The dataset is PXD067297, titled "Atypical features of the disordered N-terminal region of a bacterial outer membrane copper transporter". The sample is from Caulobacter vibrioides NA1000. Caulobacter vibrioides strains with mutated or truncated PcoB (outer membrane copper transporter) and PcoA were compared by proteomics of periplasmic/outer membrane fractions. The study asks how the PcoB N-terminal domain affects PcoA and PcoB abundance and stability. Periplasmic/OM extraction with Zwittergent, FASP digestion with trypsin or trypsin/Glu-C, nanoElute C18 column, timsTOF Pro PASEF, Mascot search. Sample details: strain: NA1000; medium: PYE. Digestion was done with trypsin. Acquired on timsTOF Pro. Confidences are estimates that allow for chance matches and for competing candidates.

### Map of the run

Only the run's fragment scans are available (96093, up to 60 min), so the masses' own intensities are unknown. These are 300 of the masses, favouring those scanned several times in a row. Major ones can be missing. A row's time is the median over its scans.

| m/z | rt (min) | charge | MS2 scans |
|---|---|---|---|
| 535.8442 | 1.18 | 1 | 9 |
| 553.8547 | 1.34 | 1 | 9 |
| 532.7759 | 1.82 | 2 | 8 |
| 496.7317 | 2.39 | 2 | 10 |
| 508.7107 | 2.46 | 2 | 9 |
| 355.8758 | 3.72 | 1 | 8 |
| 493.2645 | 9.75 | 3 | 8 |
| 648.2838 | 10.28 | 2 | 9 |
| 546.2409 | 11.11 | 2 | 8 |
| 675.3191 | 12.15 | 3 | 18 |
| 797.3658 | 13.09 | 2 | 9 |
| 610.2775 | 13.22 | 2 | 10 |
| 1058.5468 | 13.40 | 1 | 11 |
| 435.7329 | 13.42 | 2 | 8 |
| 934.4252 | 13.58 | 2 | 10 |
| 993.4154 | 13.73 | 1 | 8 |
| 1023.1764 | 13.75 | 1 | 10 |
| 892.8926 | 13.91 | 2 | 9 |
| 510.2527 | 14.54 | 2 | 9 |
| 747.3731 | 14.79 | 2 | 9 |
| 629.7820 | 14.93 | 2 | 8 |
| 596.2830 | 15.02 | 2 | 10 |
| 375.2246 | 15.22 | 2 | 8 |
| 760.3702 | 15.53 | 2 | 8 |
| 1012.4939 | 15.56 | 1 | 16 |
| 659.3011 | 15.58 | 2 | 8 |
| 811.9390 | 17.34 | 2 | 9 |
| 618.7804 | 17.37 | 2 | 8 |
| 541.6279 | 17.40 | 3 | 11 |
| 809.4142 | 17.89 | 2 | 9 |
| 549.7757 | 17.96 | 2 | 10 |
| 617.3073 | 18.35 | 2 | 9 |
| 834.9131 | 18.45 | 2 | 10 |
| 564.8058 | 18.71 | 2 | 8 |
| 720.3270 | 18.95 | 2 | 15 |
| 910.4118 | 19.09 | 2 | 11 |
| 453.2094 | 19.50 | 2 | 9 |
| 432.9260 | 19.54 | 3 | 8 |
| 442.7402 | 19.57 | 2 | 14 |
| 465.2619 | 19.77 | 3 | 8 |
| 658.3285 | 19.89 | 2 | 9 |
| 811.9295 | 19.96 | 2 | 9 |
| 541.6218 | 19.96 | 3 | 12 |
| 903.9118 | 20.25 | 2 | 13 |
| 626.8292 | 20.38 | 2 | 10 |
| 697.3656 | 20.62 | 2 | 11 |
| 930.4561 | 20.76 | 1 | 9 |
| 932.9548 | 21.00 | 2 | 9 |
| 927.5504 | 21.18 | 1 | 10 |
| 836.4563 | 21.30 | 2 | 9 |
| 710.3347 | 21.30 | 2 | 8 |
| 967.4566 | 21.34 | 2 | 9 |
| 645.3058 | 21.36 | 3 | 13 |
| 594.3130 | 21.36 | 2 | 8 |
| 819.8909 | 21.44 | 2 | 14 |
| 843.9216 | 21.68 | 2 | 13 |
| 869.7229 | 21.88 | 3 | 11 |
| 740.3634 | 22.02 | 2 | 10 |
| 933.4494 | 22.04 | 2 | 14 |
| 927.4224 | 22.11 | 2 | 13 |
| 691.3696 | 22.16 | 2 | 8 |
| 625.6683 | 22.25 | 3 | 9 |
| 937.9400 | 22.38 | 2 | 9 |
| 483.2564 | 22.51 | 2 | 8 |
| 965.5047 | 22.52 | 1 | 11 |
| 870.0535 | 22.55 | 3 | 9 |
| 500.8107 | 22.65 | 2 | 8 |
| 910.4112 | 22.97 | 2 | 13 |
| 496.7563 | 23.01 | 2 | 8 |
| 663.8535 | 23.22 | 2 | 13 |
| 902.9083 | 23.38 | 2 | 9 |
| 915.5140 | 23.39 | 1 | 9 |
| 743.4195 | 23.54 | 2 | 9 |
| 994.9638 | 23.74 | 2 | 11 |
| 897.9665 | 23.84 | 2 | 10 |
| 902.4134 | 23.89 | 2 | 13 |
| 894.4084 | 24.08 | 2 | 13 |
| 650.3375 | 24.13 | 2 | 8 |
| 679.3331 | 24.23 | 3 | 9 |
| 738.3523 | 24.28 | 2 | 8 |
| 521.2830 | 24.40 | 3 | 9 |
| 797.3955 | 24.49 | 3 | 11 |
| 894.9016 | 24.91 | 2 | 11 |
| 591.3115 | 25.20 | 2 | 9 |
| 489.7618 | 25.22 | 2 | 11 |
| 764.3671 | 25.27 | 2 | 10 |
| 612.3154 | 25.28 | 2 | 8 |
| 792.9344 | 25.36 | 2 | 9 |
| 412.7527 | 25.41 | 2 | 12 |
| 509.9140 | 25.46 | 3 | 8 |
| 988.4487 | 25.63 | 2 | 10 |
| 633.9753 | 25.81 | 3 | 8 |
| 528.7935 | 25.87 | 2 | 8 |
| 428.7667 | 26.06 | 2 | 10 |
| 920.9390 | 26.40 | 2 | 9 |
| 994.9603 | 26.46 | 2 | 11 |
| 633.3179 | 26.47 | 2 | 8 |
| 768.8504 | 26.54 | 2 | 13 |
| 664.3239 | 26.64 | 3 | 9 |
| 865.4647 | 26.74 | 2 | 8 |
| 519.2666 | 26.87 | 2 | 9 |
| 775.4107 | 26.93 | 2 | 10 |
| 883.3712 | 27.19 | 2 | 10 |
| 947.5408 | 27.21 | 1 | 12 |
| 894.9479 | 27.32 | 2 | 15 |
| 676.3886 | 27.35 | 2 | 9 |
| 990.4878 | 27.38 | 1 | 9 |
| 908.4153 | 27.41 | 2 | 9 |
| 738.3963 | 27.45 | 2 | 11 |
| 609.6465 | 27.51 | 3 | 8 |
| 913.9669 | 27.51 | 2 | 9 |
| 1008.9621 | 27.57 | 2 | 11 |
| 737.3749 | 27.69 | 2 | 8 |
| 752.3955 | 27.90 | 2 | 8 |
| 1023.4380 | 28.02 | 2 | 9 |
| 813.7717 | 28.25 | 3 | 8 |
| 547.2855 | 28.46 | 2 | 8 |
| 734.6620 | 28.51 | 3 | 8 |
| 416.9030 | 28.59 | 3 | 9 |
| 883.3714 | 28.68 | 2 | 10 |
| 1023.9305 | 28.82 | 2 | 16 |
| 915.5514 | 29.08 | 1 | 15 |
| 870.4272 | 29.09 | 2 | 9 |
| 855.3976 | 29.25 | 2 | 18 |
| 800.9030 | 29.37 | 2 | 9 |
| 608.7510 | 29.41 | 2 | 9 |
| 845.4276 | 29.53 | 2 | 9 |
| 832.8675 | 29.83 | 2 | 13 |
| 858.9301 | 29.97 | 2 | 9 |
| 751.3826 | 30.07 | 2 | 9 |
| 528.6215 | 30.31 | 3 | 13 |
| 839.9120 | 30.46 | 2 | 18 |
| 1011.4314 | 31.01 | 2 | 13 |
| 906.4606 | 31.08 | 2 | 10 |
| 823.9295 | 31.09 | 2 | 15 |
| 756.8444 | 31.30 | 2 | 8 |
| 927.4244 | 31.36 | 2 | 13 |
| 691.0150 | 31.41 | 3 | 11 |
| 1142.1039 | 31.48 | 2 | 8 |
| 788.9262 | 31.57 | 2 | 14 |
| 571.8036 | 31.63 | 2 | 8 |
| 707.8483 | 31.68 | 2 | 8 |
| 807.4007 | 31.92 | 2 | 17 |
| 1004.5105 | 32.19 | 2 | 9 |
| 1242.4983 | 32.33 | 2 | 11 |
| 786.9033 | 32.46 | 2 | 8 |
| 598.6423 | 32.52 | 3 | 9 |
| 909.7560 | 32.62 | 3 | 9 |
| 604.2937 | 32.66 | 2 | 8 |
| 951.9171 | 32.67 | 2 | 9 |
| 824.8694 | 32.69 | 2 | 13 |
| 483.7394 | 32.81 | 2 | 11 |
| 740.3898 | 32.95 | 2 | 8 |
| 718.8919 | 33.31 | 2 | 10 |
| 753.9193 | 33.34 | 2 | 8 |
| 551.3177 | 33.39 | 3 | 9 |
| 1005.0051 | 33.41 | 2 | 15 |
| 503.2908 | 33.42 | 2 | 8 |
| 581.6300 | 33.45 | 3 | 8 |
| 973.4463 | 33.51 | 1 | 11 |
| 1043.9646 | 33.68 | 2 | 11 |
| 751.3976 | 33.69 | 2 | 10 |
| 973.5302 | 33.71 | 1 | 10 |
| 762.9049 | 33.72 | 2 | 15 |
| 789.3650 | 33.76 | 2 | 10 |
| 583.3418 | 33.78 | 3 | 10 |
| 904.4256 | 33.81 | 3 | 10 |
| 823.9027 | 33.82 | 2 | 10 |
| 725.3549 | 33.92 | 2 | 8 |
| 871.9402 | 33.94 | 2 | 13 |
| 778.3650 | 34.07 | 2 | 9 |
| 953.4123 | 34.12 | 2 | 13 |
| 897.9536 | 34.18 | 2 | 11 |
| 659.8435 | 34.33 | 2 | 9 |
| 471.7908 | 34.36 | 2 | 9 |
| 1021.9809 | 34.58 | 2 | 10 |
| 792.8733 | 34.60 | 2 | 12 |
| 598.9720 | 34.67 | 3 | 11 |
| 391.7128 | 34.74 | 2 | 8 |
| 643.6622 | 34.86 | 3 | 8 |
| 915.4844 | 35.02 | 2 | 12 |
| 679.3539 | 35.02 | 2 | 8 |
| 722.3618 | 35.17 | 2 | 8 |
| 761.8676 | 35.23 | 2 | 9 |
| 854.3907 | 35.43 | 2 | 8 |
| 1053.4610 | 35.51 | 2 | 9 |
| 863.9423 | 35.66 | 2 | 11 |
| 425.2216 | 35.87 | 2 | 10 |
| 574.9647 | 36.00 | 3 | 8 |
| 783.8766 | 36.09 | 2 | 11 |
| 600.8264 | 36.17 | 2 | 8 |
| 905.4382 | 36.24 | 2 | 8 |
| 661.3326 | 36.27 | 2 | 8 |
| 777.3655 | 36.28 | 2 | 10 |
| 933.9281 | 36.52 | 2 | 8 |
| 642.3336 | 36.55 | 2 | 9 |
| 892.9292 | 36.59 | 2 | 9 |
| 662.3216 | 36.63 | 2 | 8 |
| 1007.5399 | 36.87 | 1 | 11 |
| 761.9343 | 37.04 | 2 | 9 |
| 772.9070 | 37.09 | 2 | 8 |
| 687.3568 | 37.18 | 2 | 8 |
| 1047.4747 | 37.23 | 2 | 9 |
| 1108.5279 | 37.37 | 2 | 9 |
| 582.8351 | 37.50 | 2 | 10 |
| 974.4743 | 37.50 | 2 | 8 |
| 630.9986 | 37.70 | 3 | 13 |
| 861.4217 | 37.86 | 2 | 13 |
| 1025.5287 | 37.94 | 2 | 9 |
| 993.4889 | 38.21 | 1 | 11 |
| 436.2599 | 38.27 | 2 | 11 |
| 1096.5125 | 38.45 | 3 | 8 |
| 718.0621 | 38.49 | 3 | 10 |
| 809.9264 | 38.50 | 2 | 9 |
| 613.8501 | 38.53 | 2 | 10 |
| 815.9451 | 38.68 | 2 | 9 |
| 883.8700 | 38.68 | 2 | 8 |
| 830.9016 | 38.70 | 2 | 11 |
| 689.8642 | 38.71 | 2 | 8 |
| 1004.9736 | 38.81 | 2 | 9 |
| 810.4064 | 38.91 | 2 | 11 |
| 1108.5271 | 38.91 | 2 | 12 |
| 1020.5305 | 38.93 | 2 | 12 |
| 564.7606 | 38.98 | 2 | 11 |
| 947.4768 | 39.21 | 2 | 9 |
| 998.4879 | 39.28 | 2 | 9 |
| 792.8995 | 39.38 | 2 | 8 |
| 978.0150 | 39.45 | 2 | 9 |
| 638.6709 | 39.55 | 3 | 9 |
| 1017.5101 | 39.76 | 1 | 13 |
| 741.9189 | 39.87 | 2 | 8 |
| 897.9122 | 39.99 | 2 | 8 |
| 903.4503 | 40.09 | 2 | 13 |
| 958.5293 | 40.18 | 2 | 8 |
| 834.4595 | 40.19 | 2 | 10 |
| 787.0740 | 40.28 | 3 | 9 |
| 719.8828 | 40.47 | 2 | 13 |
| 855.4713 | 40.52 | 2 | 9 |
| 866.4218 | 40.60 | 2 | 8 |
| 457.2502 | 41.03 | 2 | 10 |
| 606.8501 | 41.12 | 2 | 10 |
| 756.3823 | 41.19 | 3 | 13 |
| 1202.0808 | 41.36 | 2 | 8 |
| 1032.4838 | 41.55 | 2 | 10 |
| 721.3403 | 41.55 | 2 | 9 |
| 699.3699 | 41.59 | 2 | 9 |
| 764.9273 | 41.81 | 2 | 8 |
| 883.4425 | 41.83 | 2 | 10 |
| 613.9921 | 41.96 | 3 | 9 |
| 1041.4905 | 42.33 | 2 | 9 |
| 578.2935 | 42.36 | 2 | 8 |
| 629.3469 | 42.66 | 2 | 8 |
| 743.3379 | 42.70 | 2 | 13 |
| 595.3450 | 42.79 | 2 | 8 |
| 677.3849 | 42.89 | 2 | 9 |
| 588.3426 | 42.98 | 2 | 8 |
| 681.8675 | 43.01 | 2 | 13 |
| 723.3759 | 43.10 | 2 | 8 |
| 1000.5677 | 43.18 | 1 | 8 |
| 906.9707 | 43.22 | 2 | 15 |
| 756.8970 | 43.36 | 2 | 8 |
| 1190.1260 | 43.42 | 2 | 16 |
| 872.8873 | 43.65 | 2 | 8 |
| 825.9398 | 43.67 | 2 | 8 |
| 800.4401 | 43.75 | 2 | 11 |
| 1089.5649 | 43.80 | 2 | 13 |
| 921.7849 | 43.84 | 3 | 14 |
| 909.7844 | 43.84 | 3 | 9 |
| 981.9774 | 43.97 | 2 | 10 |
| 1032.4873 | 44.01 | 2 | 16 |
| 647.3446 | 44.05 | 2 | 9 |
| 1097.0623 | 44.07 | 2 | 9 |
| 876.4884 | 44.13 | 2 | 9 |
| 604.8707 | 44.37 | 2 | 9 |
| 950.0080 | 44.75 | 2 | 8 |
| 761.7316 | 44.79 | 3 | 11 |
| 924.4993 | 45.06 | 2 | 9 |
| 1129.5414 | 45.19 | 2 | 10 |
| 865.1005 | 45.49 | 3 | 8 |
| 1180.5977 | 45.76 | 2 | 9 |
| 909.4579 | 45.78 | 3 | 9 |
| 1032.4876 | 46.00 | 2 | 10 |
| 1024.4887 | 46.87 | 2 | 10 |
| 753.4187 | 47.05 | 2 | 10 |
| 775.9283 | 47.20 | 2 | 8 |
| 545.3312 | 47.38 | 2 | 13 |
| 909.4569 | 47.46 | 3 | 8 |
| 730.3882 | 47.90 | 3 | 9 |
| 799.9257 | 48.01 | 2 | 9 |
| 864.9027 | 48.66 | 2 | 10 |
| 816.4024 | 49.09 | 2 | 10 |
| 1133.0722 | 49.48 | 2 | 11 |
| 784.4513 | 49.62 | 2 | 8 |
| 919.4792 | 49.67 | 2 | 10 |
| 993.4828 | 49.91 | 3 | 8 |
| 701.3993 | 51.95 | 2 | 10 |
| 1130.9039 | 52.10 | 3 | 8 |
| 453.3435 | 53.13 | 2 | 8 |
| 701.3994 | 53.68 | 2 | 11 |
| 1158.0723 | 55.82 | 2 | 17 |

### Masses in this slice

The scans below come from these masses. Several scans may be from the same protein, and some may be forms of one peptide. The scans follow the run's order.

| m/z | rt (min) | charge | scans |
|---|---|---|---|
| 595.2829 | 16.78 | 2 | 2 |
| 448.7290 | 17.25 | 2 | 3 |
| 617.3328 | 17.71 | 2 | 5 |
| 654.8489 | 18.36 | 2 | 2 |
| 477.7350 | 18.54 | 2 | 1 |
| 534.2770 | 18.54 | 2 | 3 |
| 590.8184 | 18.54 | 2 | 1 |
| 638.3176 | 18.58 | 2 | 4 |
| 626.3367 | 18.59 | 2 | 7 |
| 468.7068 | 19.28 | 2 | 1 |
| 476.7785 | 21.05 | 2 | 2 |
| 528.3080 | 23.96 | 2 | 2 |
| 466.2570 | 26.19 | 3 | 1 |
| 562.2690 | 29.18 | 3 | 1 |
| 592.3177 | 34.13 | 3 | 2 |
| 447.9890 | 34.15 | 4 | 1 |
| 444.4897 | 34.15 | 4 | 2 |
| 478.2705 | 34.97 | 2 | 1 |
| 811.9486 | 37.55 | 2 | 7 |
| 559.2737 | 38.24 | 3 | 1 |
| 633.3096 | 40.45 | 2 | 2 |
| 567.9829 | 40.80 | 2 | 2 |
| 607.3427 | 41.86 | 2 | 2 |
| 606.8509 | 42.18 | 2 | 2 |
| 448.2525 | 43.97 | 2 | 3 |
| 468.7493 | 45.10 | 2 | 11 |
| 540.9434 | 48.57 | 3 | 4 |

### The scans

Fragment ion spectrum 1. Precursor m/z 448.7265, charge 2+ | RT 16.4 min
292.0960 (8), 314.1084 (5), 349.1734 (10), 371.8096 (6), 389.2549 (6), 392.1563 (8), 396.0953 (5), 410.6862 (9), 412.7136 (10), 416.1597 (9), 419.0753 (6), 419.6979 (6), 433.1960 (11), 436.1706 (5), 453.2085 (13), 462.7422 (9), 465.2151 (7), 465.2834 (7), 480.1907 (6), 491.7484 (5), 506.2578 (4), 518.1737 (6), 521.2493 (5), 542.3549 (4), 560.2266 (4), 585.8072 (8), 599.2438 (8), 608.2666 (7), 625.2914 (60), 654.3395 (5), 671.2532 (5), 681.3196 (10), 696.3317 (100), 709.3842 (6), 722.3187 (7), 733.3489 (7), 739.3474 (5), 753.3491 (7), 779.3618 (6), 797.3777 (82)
Peptide call: VTASFSER (98%)
Assignments: 625.2914: y5, 696.3317: y6, 797.3777: y7, 506.2578: b5, 608.2666: y5-NH3, 779.3618: y7-H2O

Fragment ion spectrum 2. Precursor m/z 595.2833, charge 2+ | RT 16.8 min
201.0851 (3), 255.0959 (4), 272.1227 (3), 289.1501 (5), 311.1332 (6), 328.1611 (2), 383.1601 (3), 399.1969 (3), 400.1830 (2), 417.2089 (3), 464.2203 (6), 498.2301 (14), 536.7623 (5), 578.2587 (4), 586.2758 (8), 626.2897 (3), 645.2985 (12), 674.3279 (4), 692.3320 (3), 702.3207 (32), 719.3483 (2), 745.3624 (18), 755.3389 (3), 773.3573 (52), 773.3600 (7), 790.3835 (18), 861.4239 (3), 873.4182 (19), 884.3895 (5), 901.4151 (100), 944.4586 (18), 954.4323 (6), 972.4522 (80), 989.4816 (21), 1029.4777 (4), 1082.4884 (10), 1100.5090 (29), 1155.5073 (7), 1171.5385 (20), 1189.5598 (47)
Peptide call: PREDFGAQAQA (99%)
Assignments: 289.1501: y3, 417.2089: y4, 692.3320: y7, 498.2301: b4, 645.2985: b5, 702.3207: b6, 773.3573: b7, 901.4151: b8, 972.4522: b9, 1100.5090: b10, 201.0851: y2-NH3, 272.1227: y3-NH3, 399.1969: y4-H2O, 400.1830: y4-NH3, 755.3389: b7-H2O, 884.3895: b8-NH3, 674.3279: a6, 745.3624: a7, 873.4182: a8, 944.4586: a9, 586.2758: prec-H2O 2+, 1189.5598: prec, 328.1611: internal QAQ

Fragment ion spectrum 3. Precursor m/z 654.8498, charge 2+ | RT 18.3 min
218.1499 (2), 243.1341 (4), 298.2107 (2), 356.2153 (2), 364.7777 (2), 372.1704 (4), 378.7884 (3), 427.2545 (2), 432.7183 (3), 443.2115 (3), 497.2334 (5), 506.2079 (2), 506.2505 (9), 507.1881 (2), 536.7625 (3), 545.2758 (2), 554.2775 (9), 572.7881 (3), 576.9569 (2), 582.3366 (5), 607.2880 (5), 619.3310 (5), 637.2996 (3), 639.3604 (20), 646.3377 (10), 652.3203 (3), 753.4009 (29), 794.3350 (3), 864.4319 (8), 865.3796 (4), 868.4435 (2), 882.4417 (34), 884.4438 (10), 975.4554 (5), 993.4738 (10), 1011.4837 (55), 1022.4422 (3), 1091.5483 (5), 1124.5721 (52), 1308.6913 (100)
Peptide call: ALIEENGGH[+57.0215]IAK (70%)
Assignments: 218.1499: y2, 582.3366: y5, 639.3604: y6, 753.4009: y7, 882.4417: y8, 1011.4837: y9, 506.2505: y9 2+, 1124.5721: y10, 619.3310: y11 2+, 298.2107: b3, 427.2545: b4, 1091.5483: b10, 864.4319: y8-H2O, 432.7183: y8-H2O 2+, 993.4738: y9-H2O, 554.2775: y10-NH3 2+, 572.7881: b11-H2O 2+, 646.3377: prec-NH3 2+, 1308.6913: prec, 243.1341: internal IE, 356.2153: internal LIE

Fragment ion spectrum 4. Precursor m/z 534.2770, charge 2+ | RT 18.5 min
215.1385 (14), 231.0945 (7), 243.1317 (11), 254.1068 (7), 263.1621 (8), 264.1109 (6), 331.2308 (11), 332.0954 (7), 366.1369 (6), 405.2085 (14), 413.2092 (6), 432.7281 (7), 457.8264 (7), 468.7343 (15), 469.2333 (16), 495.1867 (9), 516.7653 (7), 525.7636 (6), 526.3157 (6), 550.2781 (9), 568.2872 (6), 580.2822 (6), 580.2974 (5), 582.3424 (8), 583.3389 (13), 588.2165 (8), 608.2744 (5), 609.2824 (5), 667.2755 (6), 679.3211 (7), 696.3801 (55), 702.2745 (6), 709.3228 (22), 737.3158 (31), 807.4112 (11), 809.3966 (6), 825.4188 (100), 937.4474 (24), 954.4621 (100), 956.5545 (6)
Peptide call: IEENGGHIAK (99%)
Assignments: 331.2308: y3, 263.1621: y5 2+, 582.3424: y6, 696.3801: y7, 825.4188: y8, 413.2092: y8 2+, 954.4621: y9, 243.1317: b2, 737.3158: b7, 807.4112: y8-H2O, 937.4474: y9-NH3, 468.7343: y9-H2O 2+, 215.1385: a2, 709.3228: a7, 525.7636: prec-NH3 2+, 469.2333: y9-H2O 2+ isotope

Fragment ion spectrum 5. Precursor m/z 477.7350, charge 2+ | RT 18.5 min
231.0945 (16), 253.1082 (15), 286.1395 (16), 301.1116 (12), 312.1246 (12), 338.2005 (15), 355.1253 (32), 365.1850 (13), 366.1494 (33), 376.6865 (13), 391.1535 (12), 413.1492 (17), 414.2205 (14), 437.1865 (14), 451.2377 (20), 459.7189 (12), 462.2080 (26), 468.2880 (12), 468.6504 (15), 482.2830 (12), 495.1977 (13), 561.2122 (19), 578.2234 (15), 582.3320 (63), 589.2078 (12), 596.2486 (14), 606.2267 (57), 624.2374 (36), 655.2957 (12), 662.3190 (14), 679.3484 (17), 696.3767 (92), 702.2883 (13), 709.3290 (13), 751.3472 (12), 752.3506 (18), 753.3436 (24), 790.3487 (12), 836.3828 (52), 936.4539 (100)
Compared with scan 4, this peptide measures about 113.08 Da lighter. Recurring here: that scan's y6 and y7. Moved by the same mass: scan 4's b7 to 624.2374 (b6 here).
Peptide call: EENGGHIAK (99%)
Assignments: 468.2880: y4, 582.3320: y6, 696.3767: y7, 624.2374: b6, 679.3484: y7-NH3, 355.1253: b3-H2O, 606.2267: b6-H2O, 790.3487: b8-H2O, 231.0945: a2, 301.1116: internal ENG, 366.1494: internal NGGH

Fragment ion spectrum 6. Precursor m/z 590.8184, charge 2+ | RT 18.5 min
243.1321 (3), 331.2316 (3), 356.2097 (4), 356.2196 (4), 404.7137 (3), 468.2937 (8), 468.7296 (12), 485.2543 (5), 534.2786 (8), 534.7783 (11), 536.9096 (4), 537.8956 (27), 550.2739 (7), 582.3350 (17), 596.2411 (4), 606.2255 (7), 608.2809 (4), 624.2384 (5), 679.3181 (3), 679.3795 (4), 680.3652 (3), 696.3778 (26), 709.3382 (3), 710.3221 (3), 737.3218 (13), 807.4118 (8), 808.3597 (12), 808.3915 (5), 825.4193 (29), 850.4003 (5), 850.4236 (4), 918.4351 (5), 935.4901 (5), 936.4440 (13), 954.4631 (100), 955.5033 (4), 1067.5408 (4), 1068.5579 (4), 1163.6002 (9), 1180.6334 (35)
Relative to scan 4, this peptide measures about 113.08 Da heavier. The peaks in common include scan 4's y3, y6, y7, y8 and y9. Moved by the same mass: that scan's b2 to 356.2196 (b3 here), b7 to 850.4003 (b8 here).
Peptide call: LIEENGGHIAK (99%)
Assignments: 331.2316: y3, 468.2937: y4, 582.3350: y6, 696.3778: y7, 825.4193: y8, 954.4631: y9, 1067.5408: y10, 534.2786: y10 2+, 356.2196: b3, 485.2543: b4, 850.4003: b8, 807.4118: y8-H2O, 808.3915: y8-NH3, 936.4440: y9-H2O, 468.7296: y9-H2O 2+, 1180.6334: prec, 243.1321: internal IE, 534.7783: y10 2+ isotope

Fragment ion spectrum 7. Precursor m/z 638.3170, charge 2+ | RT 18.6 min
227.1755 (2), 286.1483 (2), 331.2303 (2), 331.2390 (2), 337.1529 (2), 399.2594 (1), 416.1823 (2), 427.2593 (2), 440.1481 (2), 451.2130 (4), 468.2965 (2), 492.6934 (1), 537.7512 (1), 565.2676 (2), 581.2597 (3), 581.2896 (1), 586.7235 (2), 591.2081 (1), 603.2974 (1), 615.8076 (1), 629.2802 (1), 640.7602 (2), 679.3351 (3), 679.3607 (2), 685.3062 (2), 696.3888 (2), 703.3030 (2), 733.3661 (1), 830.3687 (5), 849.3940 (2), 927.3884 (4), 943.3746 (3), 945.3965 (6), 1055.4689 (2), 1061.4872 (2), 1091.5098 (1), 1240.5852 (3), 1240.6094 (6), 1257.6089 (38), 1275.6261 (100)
Peptide call: ALIEENGGHIAK plus an aluminium ion in place of three protons (+23.958 Da), site not determined (40%)
Assignments: 331.2303: y3, 468.2965: y4, 696.3888: y7, 1091.5098: y10, 451.2130: b4, 945.3965: b9, 565.2676: b11 2+, 679.3607: y7-NH3, 537.7512: y10-NH3 2+, 927.3884: b9-H2O, 1275.6261: prec

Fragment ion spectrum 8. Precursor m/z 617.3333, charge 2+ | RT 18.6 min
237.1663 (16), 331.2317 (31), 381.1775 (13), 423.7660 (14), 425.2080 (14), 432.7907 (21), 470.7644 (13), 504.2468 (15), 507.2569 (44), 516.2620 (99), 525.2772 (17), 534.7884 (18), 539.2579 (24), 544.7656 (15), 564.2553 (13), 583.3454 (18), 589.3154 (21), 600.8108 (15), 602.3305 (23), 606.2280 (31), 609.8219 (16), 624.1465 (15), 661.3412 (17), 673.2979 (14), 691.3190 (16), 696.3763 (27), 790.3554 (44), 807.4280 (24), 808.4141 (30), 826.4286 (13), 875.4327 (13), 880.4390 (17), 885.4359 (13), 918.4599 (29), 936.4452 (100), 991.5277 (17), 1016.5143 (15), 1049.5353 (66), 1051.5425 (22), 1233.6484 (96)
Peptide call: ALIE[-18.0106]ENGGHIAK (20%); ALIEE[-18.0106]NGGHIAK (20%)
Same sequence; the site is what is uncertain.
Assignments, assuming the first: 331.2317: y3, 696.3763: y7, 936.4452: y9, 1049.5353: y10, 525.2772: y10 2+, 1016.5143: b10, 516.2620: y10-H2O 2+, 1233.6484: prec

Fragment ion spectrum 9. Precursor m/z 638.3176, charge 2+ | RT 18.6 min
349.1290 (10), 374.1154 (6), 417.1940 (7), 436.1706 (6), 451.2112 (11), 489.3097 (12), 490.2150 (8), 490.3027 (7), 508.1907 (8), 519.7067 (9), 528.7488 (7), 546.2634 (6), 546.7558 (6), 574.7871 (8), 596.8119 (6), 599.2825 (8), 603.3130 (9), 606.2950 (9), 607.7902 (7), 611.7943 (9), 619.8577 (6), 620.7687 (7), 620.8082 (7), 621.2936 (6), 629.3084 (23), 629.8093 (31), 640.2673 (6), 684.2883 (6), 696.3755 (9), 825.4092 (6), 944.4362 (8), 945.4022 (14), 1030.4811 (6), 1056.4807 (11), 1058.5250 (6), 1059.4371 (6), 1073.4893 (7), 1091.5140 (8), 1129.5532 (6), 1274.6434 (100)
Peptide call: ALIEENGGHIAK plus an aluminium ion in place of three protons (+23.958 Da), site not determined (40%)
Assignments: 696.3755: y7, 825.4092: y8, 1091.5140: y10, 546.2634: y10 2+, 451.2112: b4, 945.4022: b9, 1073.4893: y10-H2O, 629.3084: prec-H2O 2+, 629.8093: prec-NH3 2+

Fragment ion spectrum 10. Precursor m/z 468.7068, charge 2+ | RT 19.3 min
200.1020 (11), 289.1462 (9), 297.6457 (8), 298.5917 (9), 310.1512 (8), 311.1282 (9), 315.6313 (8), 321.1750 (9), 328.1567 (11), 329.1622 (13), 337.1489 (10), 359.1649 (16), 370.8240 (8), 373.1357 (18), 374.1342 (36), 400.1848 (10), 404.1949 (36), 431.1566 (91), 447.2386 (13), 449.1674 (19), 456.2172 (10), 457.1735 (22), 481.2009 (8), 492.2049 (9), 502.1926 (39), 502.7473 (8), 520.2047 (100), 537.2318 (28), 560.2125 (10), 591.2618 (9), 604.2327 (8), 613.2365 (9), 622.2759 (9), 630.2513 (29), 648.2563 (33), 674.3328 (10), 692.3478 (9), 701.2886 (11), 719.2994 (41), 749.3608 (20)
Compared with scan 2, this peptide measures about 253.15 Da lighter. The peaks in common include scan 2's y3 and y7. Moved by the same mass: that scan's b6 to 449.1674 (b4 here), b7 to 520.2047 (b5 here), b8 to 648.2563 (b6 here), b9 to 719.2994 (b7 here).
Peptide call: EDFGAQAQA (99%)
Assignments: 289.1462: y3, 692.3478: y7, 449.1674: b4, 520.2047: b5, 648.2563: b6, 719.2994: b7, 200.1020: y2-H2O, 400.1848: y4-NH3, 374.1342: b3-H2O, 431.1566: b4-H2O, 502.1926: b5-H2O, 630.2513: b6-H2O, 701.2886: b7-H2O, 404.1949: internal FGAQ

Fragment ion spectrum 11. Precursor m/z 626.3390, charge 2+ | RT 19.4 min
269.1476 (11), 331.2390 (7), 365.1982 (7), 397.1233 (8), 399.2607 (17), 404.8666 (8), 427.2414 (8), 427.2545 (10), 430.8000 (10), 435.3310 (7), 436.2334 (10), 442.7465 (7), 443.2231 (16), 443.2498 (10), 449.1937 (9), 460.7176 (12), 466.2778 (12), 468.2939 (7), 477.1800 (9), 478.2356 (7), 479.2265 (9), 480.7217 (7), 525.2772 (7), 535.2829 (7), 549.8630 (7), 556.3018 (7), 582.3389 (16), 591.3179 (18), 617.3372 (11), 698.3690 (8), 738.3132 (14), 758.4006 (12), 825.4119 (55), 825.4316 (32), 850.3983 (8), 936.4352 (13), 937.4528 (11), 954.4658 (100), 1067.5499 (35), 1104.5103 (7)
Compared with scan 6, the neutral mass is about 71.04 Da heavier. The peaks in common include scan 6's y3, y4, y6, y8, y9 and y10. Shifted by that mass: that scan's b3 to 427.2545 (b4 here), b4 to 556.3018 (b5 here).
Peptide call: ALIEENGGHIAK (99%)
Assignments: 331.2390: y3, 468.2939: y4, 582.3389: y6, 825.4119: y8, 954.4658: y9, 1067.5499: y10, 427.2545: b4, 556.3018: b5, 936.4352: y9-H2O, 937.4528: y9-NH3, 525.2772: y10-H2O 2+, 399.2607: a4, 617.3372: prec-H2O 2+

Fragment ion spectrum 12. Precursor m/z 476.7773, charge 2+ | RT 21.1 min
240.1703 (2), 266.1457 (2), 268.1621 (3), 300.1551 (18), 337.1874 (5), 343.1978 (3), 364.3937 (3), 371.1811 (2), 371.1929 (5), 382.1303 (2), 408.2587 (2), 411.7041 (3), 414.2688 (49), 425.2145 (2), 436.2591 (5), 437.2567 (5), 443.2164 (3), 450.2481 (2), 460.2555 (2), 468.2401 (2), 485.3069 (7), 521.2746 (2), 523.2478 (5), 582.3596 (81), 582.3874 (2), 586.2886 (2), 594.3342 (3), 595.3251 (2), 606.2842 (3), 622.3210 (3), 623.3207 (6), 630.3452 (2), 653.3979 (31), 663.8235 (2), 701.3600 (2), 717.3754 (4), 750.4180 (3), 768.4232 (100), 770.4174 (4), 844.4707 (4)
Peptide call: AIDAPAPAVK (99%)
Assignments: 414.2688: y4, 485.3069: y5, 582.3596: y6, 653.3979: y7, 768.4232: y8, 300.1551: b3, 371.1929: b4, 468.2401: b5, 750.4180: y8-H2O, 521.2746: b6-H2O, 343.1978: a4, 337.1874: internal APAP

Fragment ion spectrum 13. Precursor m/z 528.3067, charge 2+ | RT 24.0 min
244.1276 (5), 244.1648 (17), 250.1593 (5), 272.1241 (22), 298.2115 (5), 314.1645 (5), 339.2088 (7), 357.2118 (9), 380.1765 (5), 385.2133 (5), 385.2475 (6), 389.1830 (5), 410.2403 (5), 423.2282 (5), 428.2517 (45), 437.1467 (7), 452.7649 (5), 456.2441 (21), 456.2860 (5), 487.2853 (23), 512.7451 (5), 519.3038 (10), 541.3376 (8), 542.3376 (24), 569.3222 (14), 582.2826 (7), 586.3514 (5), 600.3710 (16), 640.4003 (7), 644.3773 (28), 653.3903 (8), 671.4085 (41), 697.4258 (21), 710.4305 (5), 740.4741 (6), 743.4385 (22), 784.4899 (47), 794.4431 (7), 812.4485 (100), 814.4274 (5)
Peptide call: TSPVAKDLPK (40%); TSPVAKDPLK (35%)
These differ by one swap of neighbours.
Assignments, assuming the first: 244.1648: y2, 600.3710: y5, 671.4085: y6, 456.2441: b5, 812.4485: b8, 653.3903: y6-H2O, 794.4431: b8-H2O, 428.2517: a5, 519.3038: prec-H2O 2+, 357.2118: internal KDL

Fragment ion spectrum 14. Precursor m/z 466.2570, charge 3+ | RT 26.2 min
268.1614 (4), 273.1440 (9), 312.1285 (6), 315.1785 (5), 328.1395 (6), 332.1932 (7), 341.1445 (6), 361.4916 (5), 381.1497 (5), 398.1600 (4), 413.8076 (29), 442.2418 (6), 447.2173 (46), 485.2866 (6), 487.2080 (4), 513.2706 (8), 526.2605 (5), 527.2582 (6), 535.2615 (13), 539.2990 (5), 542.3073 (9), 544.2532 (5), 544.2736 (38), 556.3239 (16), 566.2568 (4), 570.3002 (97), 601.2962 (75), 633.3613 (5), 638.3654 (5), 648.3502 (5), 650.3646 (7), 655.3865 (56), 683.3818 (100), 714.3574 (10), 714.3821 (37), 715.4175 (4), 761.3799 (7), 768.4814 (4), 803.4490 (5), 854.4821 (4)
Peptide call: LEGAGAALLPGQSGR (55%)
Assignments: 601.2962: y6, 714.3821: y7, 485.2866: y10 2+, 683.3818: b8

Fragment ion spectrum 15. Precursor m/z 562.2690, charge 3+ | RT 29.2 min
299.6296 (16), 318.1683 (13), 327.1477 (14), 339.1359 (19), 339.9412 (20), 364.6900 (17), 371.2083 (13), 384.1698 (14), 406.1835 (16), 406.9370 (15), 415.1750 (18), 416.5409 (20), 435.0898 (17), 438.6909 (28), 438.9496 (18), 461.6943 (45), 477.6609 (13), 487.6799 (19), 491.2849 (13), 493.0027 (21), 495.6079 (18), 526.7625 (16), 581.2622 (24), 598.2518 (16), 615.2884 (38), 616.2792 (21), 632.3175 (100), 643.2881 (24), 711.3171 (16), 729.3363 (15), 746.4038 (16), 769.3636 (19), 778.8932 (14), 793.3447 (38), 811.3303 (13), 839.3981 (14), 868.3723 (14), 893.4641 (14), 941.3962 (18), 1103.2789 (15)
Peptide call: EGSHGLETEINGGWAK (60%)
Assignments: 632.3175: y6, 581.2622: b6, 406.1835: b8 2+, 615.2884: y6-NH3, 364.6900: y7-NH3 2+, 769.3636: y15-H2O 2+, 793.3447: b8-H2O, 461.6943: b9-H2O 2+, 415.1750: internal NGGW

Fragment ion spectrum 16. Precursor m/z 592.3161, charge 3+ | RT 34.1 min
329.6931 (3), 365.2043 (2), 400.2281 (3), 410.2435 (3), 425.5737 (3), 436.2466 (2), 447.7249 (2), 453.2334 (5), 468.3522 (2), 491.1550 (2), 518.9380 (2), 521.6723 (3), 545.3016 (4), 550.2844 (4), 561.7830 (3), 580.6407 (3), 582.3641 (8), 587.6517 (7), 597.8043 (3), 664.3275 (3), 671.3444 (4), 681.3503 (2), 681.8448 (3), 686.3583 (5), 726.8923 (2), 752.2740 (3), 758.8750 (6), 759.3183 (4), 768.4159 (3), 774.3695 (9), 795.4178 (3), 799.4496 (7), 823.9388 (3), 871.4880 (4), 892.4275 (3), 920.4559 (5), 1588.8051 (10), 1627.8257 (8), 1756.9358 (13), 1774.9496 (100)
Peptide call: KGHYSLLAIDAPAPAVK plus an aluminium ion in place of three protons (+23.958 Da), site not determined (90%)
Assignments: 582.3641: y6, 453.2334: y9 2+, 545.3016: y11 2+, 726.8923: y14 2+, 795.4178: y15 2+, 823.9388: y16 2+, 686.3583: b6, 799.4496: b7, 400.2281: b7 2+, 561.7830: b10 2+, 681.3503: b13 2+, 774.3695: y8-H2O, 1774.9496: prec

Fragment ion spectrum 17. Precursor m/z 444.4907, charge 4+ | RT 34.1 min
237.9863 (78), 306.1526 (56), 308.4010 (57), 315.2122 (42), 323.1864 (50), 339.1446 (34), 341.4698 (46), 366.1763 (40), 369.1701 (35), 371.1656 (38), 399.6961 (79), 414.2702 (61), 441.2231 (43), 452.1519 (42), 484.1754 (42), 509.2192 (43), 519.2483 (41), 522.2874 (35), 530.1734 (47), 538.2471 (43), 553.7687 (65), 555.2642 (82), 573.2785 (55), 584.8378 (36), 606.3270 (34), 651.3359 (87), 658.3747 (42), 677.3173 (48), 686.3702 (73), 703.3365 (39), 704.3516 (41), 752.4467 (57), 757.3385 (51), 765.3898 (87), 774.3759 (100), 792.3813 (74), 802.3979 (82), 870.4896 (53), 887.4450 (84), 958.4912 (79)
Peptide call: KGHYSLLAIDAPAPAVK and an aluminium ion in place of three protons (+23.958 Da), position not fixed by the fragments (40%)
Assignments: 414.2702: y4, 792.3813: y8, 323.1864: b3, 573.2785: b5, 686.3702: b6, 870.4896: b8, 765.3898: b15 2+, 774.3759: y8-H2O, 887.4450: y9-H2O, 958.4912: y10-H2O, 306.1526: b3-NH3, 555.2642: b5-H2O

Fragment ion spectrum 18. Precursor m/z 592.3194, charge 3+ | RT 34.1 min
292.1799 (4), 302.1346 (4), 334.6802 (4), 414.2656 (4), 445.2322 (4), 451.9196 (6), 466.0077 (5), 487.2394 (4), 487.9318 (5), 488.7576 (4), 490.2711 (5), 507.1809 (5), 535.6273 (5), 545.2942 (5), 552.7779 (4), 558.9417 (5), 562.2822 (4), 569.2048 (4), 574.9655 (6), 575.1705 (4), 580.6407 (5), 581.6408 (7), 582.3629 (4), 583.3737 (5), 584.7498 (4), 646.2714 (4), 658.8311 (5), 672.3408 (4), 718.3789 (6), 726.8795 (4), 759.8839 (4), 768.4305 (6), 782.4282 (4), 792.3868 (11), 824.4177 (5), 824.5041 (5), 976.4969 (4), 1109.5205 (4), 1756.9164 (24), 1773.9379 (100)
Peptide call: KGHYSLLAIDAPAPAVK + an aluminium ion in place of three protons (+23.958 Da) (site open) (40%)
Assignments: 414.2656: y4, 582.3629: y6, 792.3868: y8, 976.4969: y10, 488.7576: y10 2+, 545.2942: y11 2+, 726.8795: y14 2+, 718.3789: y14-NH3 2+, 334.6802: b6-H2O 2+, 782.4282: b7-NH3, 552.7779: b10-H2O 2+, 672.3408: b13-H2O 2+

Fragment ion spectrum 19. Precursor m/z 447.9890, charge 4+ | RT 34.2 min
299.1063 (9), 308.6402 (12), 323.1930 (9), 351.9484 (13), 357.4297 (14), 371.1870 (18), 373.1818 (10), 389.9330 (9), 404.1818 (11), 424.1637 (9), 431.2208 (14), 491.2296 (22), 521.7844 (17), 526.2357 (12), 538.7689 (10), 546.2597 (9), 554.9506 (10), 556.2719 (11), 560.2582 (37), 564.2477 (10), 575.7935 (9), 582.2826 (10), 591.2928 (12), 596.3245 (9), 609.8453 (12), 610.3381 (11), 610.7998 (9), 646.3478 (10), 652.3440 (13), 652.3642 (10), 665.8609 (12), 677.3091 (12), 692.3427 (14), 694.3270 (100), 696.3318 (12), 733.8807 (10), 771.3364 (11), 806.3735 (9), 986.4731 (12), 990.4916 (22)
Peptide call: not identified

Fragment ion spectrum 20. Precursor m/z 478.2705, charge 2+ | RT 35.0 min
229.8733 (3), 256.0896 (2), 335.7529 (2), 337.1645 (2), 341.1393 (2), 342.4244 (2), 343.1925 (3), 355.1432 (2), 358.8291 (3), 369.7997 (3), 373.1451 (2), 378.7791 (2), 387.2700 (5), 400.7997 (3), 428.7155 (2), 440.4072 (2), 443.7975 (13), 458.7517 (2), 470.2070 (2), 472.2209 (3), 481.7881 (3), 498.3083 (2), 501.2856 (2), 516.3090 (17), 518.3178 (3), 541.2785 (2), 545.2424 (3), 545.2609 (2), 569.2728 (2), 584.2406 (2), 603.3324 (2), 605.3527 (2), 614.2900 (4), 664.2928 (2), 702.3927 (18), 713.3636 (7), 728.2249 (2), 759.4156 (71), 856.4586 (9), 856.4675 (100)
Peptide call: VPGWEVIR (99%)
Assignments: 387.2700: y3, 516.3090: y4, 702.3927: y5, 759.4156: y6, 856.4675: y7, 569.2728: b5, 498.3083: y4-H2O, 541.2785: a5, 470.2070: internal PGWE, 472.2209: internal GWEV

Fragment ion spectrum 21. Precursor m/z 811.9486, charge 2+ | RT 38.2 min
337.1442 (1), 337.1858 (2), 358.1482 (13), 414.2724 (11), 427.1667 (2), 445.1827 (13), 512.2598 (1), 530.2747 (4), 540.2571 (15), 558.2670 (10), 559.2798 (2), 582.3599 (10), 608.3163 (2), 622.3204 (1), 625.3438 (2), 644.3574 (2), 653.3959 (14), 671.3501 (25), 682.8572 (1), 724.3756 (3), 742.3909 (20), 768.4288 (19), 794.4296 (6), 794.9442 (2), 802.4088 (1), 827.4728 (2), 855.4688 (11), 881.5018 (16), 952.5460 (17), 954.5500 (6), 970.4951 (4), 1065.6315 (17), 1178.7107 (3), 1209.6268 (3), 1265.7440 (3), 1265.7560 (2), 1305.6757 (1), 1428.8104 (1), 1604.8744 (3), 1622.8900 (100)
Compared with scan 12, the neutral mass is about 670.34 Da heavier. Recurring here: that scan's y4, y6, y7 and y8. Shifted by that mass: that scan's b3 to 970.4951 (b9 here).
Peptide call: GHYSLLAIDAPAPAVK (99%)
Assignments: 414.2724: y4, 582.3599: y6, 653.3959: y7, 768.4288: y8, 881.5018: y9, 952.5460: y10, 1065.6315: y11, 1178.7107: y12, 1265.7440: y13, 1428.8104: y14, 358.1482: b3, 445.1827: b4, 558.2670: b5, 671.3501: b6, 742.3909: b7, 855.4688: b8, 970.4951: b9, 1209.6268: b12, 427.1667: b4-H2O, 540.2571: b5-H2O, 724.3756: b7-H2O, 512.2598: b10-H2O 2+, 530.2747: a5, 827.4728: a8, 1622.8900: prec, 337.1858: internal APAP

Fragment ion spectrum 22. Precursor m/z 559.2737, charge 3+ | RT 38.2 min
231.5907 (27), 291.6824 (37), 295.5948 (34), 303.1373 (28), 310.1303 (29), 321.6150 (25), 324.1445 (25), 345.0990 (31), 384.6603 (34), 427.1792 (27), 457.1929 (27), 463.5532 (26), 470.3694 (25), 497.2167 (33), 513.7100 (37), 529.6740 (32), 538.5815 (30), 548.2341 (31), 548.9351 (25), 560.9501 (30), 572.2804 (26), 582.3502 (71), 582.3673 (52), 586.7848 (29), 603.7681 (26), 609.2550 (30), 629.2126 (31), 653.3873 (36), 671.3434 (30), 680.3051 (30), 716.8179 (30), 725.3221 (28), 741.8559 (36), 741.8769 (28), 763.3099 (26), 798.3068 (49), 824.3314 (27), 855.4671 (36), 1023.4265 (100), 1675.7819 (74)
Peptide call: unidentified

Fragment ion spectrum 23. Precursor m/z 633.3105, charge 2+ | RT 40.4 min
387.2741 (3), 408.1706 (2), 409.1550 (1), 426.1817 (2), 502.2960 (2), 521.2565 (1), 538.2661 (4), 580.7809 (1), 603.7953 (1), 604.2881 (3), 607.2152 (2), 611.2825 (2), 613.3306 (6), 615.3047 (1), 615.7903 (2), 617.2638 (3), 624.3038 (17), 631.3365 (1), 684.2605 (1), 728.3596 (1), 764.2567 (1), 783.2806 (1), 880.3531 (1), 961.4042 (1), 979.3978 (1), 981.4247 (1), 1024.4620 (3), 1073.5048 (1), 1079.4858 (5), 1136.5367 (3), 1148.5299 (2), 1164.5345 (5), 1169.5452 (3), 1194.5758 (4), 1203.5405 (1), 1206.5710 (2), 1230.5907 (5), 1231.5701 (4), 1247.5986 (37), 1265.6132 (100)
Peptide call: QLLINEDVLR with an iron(III) ion in place of three protons (+52.911 Da) (unlocalised) (40%)
Assignments: 387.2741: y3, 502.2960: y4, 684.2605: y5, 1024.4620: y8, 1073.5048: b9-H2O, 624.3038: prec-H2O 2+, 1265.6132: prec

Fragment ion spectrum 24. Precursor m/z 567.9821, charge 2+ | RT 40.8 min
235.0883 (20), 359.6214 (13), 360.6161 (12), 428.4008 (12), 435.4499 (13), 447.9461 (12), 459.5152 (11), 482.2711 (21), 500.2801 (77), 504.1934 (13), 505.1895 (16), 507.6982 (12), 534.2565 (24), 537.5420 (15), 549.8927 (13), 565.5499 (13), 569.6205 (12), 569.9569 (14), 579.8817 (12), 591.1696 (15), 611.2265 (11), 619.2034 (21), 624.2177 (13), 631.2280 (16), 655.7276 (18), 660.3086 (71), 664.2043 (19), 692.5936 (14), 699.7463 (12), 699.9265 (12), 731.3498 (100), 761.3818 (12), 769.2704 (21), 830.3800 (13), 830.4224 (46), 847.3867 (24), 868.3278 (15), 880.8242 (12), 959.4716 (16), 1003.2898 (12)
Peptide call: no reliable match

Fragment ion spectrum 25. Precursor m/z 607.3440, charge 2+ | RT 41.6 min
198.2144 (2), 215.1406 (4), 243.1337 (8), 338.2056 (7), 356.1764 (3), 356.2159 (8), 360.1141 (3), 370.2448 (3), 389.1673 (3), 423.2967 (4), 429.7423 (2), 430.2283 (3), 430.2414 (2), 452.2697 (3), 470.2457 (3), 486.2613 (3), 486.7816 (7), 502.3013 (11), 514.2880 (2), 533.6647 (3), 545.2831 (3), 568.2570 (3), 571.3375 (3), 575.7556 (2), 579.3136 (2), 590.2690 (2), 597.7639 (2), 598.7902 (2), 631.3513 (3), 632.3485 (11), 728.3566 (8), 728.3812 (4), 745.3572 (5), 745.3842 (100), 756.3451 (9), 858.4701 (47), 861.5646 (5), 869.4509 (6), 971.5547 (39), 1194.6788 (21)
Peptide call: Q[+0.9840]LLINEDVLR (95%)
Assignments: 502.3013: y4, 631.3513: y5, 745.3842: y6, 858.4701: y7, 429.7423: y7 2+, 971.5547: y8, 243.1337: b2, 356.2159: b3, 370.2448: y3-NH3, 728.3566: y6-NH3, 338.2056: b3-H2O, 452.2697: b4-NH3, 215.1406: a2, 430.2414: y7 2+ isotope

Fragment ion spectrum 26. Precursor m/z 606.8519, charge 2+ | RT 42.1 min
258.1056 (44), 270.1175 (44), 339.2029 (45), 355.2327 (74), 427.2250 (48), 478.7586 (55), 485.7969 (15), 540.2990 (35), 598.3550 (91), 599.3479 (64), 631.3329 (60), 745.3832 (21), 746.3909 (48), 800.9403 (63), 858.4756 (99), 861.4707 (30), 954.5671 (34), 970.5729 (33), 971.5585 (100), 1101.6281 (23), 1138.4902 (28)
Against scan 25, the neutral mass is about 0.98 Da lighter. Recurring here: scan 25's y6, y7 and y8. Shifted by that mass: scan 25's b3 to 355.2327.
Peptide call: QLLINEDVLR (90%)
Assignments: 631.3329: y5, 745.3832: y6, 858.4756: y7, 971.5585: y8, 355.2327: b3

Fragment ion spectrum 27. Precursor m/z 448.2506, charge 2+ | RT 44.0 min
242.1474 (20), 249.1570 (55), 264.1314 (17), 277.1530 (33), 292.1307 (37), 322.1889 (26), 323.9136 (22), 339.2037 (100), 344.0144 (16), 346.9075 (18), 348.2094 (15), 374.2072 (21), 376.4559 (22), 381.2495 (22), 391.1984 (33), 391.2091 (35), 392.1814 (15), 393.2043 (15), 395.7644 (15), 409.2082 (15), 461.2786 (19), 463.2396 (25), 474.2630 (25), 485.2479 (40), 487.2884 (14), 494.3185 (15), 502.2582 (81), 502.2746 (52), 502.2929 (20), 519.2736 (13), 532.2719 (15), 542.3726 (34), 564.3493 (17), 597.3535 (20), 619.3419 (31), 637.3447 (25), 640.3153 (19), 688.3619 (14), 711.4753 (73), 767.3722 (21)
Peptide call: unknown

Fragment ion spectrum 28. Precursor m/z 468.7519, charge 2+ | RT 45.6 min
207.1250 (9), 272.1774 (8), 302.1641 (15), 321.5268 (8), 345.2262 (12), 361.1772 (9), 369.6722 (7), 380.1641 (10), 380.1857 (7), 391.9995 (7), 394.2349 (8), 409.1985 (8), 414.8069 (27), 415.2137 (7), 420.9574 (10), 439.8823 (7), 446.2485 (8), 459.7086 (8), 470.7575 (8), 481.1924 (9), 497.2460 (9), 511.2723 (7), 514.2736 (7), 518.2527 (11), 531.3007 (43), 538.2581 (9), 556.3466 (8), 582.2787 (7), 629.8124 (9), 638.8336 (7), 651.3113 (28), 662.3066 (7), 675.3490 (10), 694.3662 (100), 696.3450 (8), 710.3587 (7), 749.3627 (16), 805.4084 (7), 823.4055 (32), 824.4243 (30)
Peptide call: IEYWGLR (99%)
Assignments: 345.2262: y3, 531.3007: y4, 694.3662: y5, 823.4055: y6, 514.2736: y4-NH3, 805.4084: y6-H2O

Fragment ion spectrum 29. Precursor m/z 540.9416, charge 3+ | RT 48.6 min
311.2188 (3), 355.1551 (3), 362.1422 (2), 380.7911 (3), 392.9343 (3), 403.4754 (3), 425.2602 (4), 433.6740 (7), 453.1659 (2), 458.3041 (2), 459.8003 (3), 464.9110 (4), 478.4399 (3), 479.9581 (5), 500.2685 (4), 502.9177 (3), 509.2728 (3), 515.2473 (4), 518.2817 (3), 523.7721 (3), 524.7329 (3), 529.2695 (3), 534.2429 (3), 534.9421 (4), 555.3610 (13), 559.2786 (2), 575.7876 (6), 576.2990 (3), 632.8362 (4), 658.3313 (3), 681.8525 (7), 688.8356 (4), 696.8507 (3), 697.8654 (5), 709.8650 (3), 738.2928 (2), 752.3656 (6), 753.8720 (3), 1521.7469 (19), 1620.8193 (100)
Peptide call: VEELDLELSPVLAR with a calcium ion in place of two protons (+37.947 Da) (unlocalised) (40%)
Assignments: 458.3041: y4, 555.3610: y5, 518.2817: y9 2+, 575.7876: y10 2+, 696.8507: y12 2+, 1521.7469: y13, 509.2728: y9-H2O 2+, 752.3656: y13-H2O 2+, 534.9421: prec-H2O 3+, 1620.8193: prec

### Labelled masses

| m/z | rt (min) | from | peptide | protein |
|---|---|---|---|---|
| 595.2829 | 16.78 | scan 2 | PREDFGAQAQA | rpsF |
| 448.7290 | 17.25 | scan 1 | VTASFSER | Cell wall hydrolase family protein (A0A0H3CB37) |
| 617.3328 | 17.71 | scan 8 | ALIE[-18.0106]ENGGHIAK (only a guess) | rpsF, if the peptide is right |
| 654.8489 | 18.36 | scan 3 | ALIEENGGH[+57.0215]IAK (uncertain) | rpsF, if the peptide is right |
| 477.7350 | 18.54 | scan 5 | EENGGHIAK | rpsF |
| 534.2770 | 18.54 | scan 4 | IEENGGHIAK | rpsF |
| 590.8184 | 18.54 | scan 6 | LIEENGGHIAK | rpsF |
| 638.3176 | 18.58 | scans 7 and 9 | ALIEENGGHIAK and an aluminium ion in place of three protons (+23.958 Da), position not fixed by the fragments (only a guess) | rpsF, if the peptide is right |
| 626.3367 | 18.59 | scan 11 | ALIEENGGHIAK | rpsF |
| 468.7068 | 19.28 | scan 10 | EDFGAQAQA | rpsF |
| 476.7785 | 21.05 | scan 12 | AIDAPAPAVK | rpsF |
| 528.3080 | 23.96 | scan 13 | TSPVAKDLPK (only a guess) | - |
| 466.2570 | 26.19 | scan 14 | LEGAGAALLPGQSGR (uncertain) | Cell wall hydrolase (A0A258CYP3), if the peptide is right |
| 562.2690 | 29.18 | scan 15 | EGSHGLETEINGGWAK (uncertain) | Uncharacterized protein (A0A0H3C833), if the peptide is right |
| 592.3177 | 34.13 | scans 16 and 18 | KGHYSLLAIDAPAPAVK + an aluminium ion in place of three protons (+23.958 Da) (site open) | rpsF |
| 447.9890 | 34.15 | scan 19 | not assigned | - |
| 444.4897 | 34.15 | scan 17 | KGHYSLLAIDAPAPAVK, carrying an aluminium ion in place of three protons (+23.958 Da) at an undetermined site (only a guess) | rpsF, if the peptide is right |
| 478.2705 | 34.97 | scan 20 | VPGWEVIR | Cell wall hydrolase family protein (A0A0H3CB37) |
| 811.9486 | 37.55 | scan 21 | GHYSLLAIDAPAPAVK | rpsF |
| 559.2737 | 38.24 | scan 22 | not assigned | - |
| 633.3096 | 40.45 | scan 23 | QLLINEDVLR and an iron(III) ion in place of three protons (+52.911 Da), position not fixed by the fragments (only a guess) | rpsF, if the peptide is right |
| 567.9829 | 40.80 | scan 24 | not assigned | - |
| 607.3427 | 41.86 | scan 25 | Q[+0.9840]LLINEDVLR | rpsF |
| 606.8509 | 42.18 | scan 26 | QLLINEDVLR | rpsF |
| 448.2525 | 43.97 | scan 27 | not assigned | - |
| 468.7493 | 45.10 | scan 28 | IEYWGLR | rpsF |
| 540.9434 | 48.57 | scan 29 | VEELDLELSPVLAR + a calcium ion in place of two protons (+37.947 Da) (site open) (only a guess) | rpsF, if the peptide is right |

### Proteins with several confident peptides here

- Scans 1 and 20: 2 peptides of Cell wall hydrolase family protein (CCNA_02965, A0A0H3CB37). These scans cover residues 45-52 and 84-91 of its 413 residues.
- Scans 2, 4, 5, 6, 10, 11, 12, 16, 21, 25, 26 and 28: 11 peptides of Small ribosomal subunit protein bS6 (rpsF, B8GVN6). These scans cover residues 28-46, 57-73, 78-87 and 116-126 of its 126 residues. Scans 3, 7, 8, 9, 17, 18, 23 and 29 may belong here too.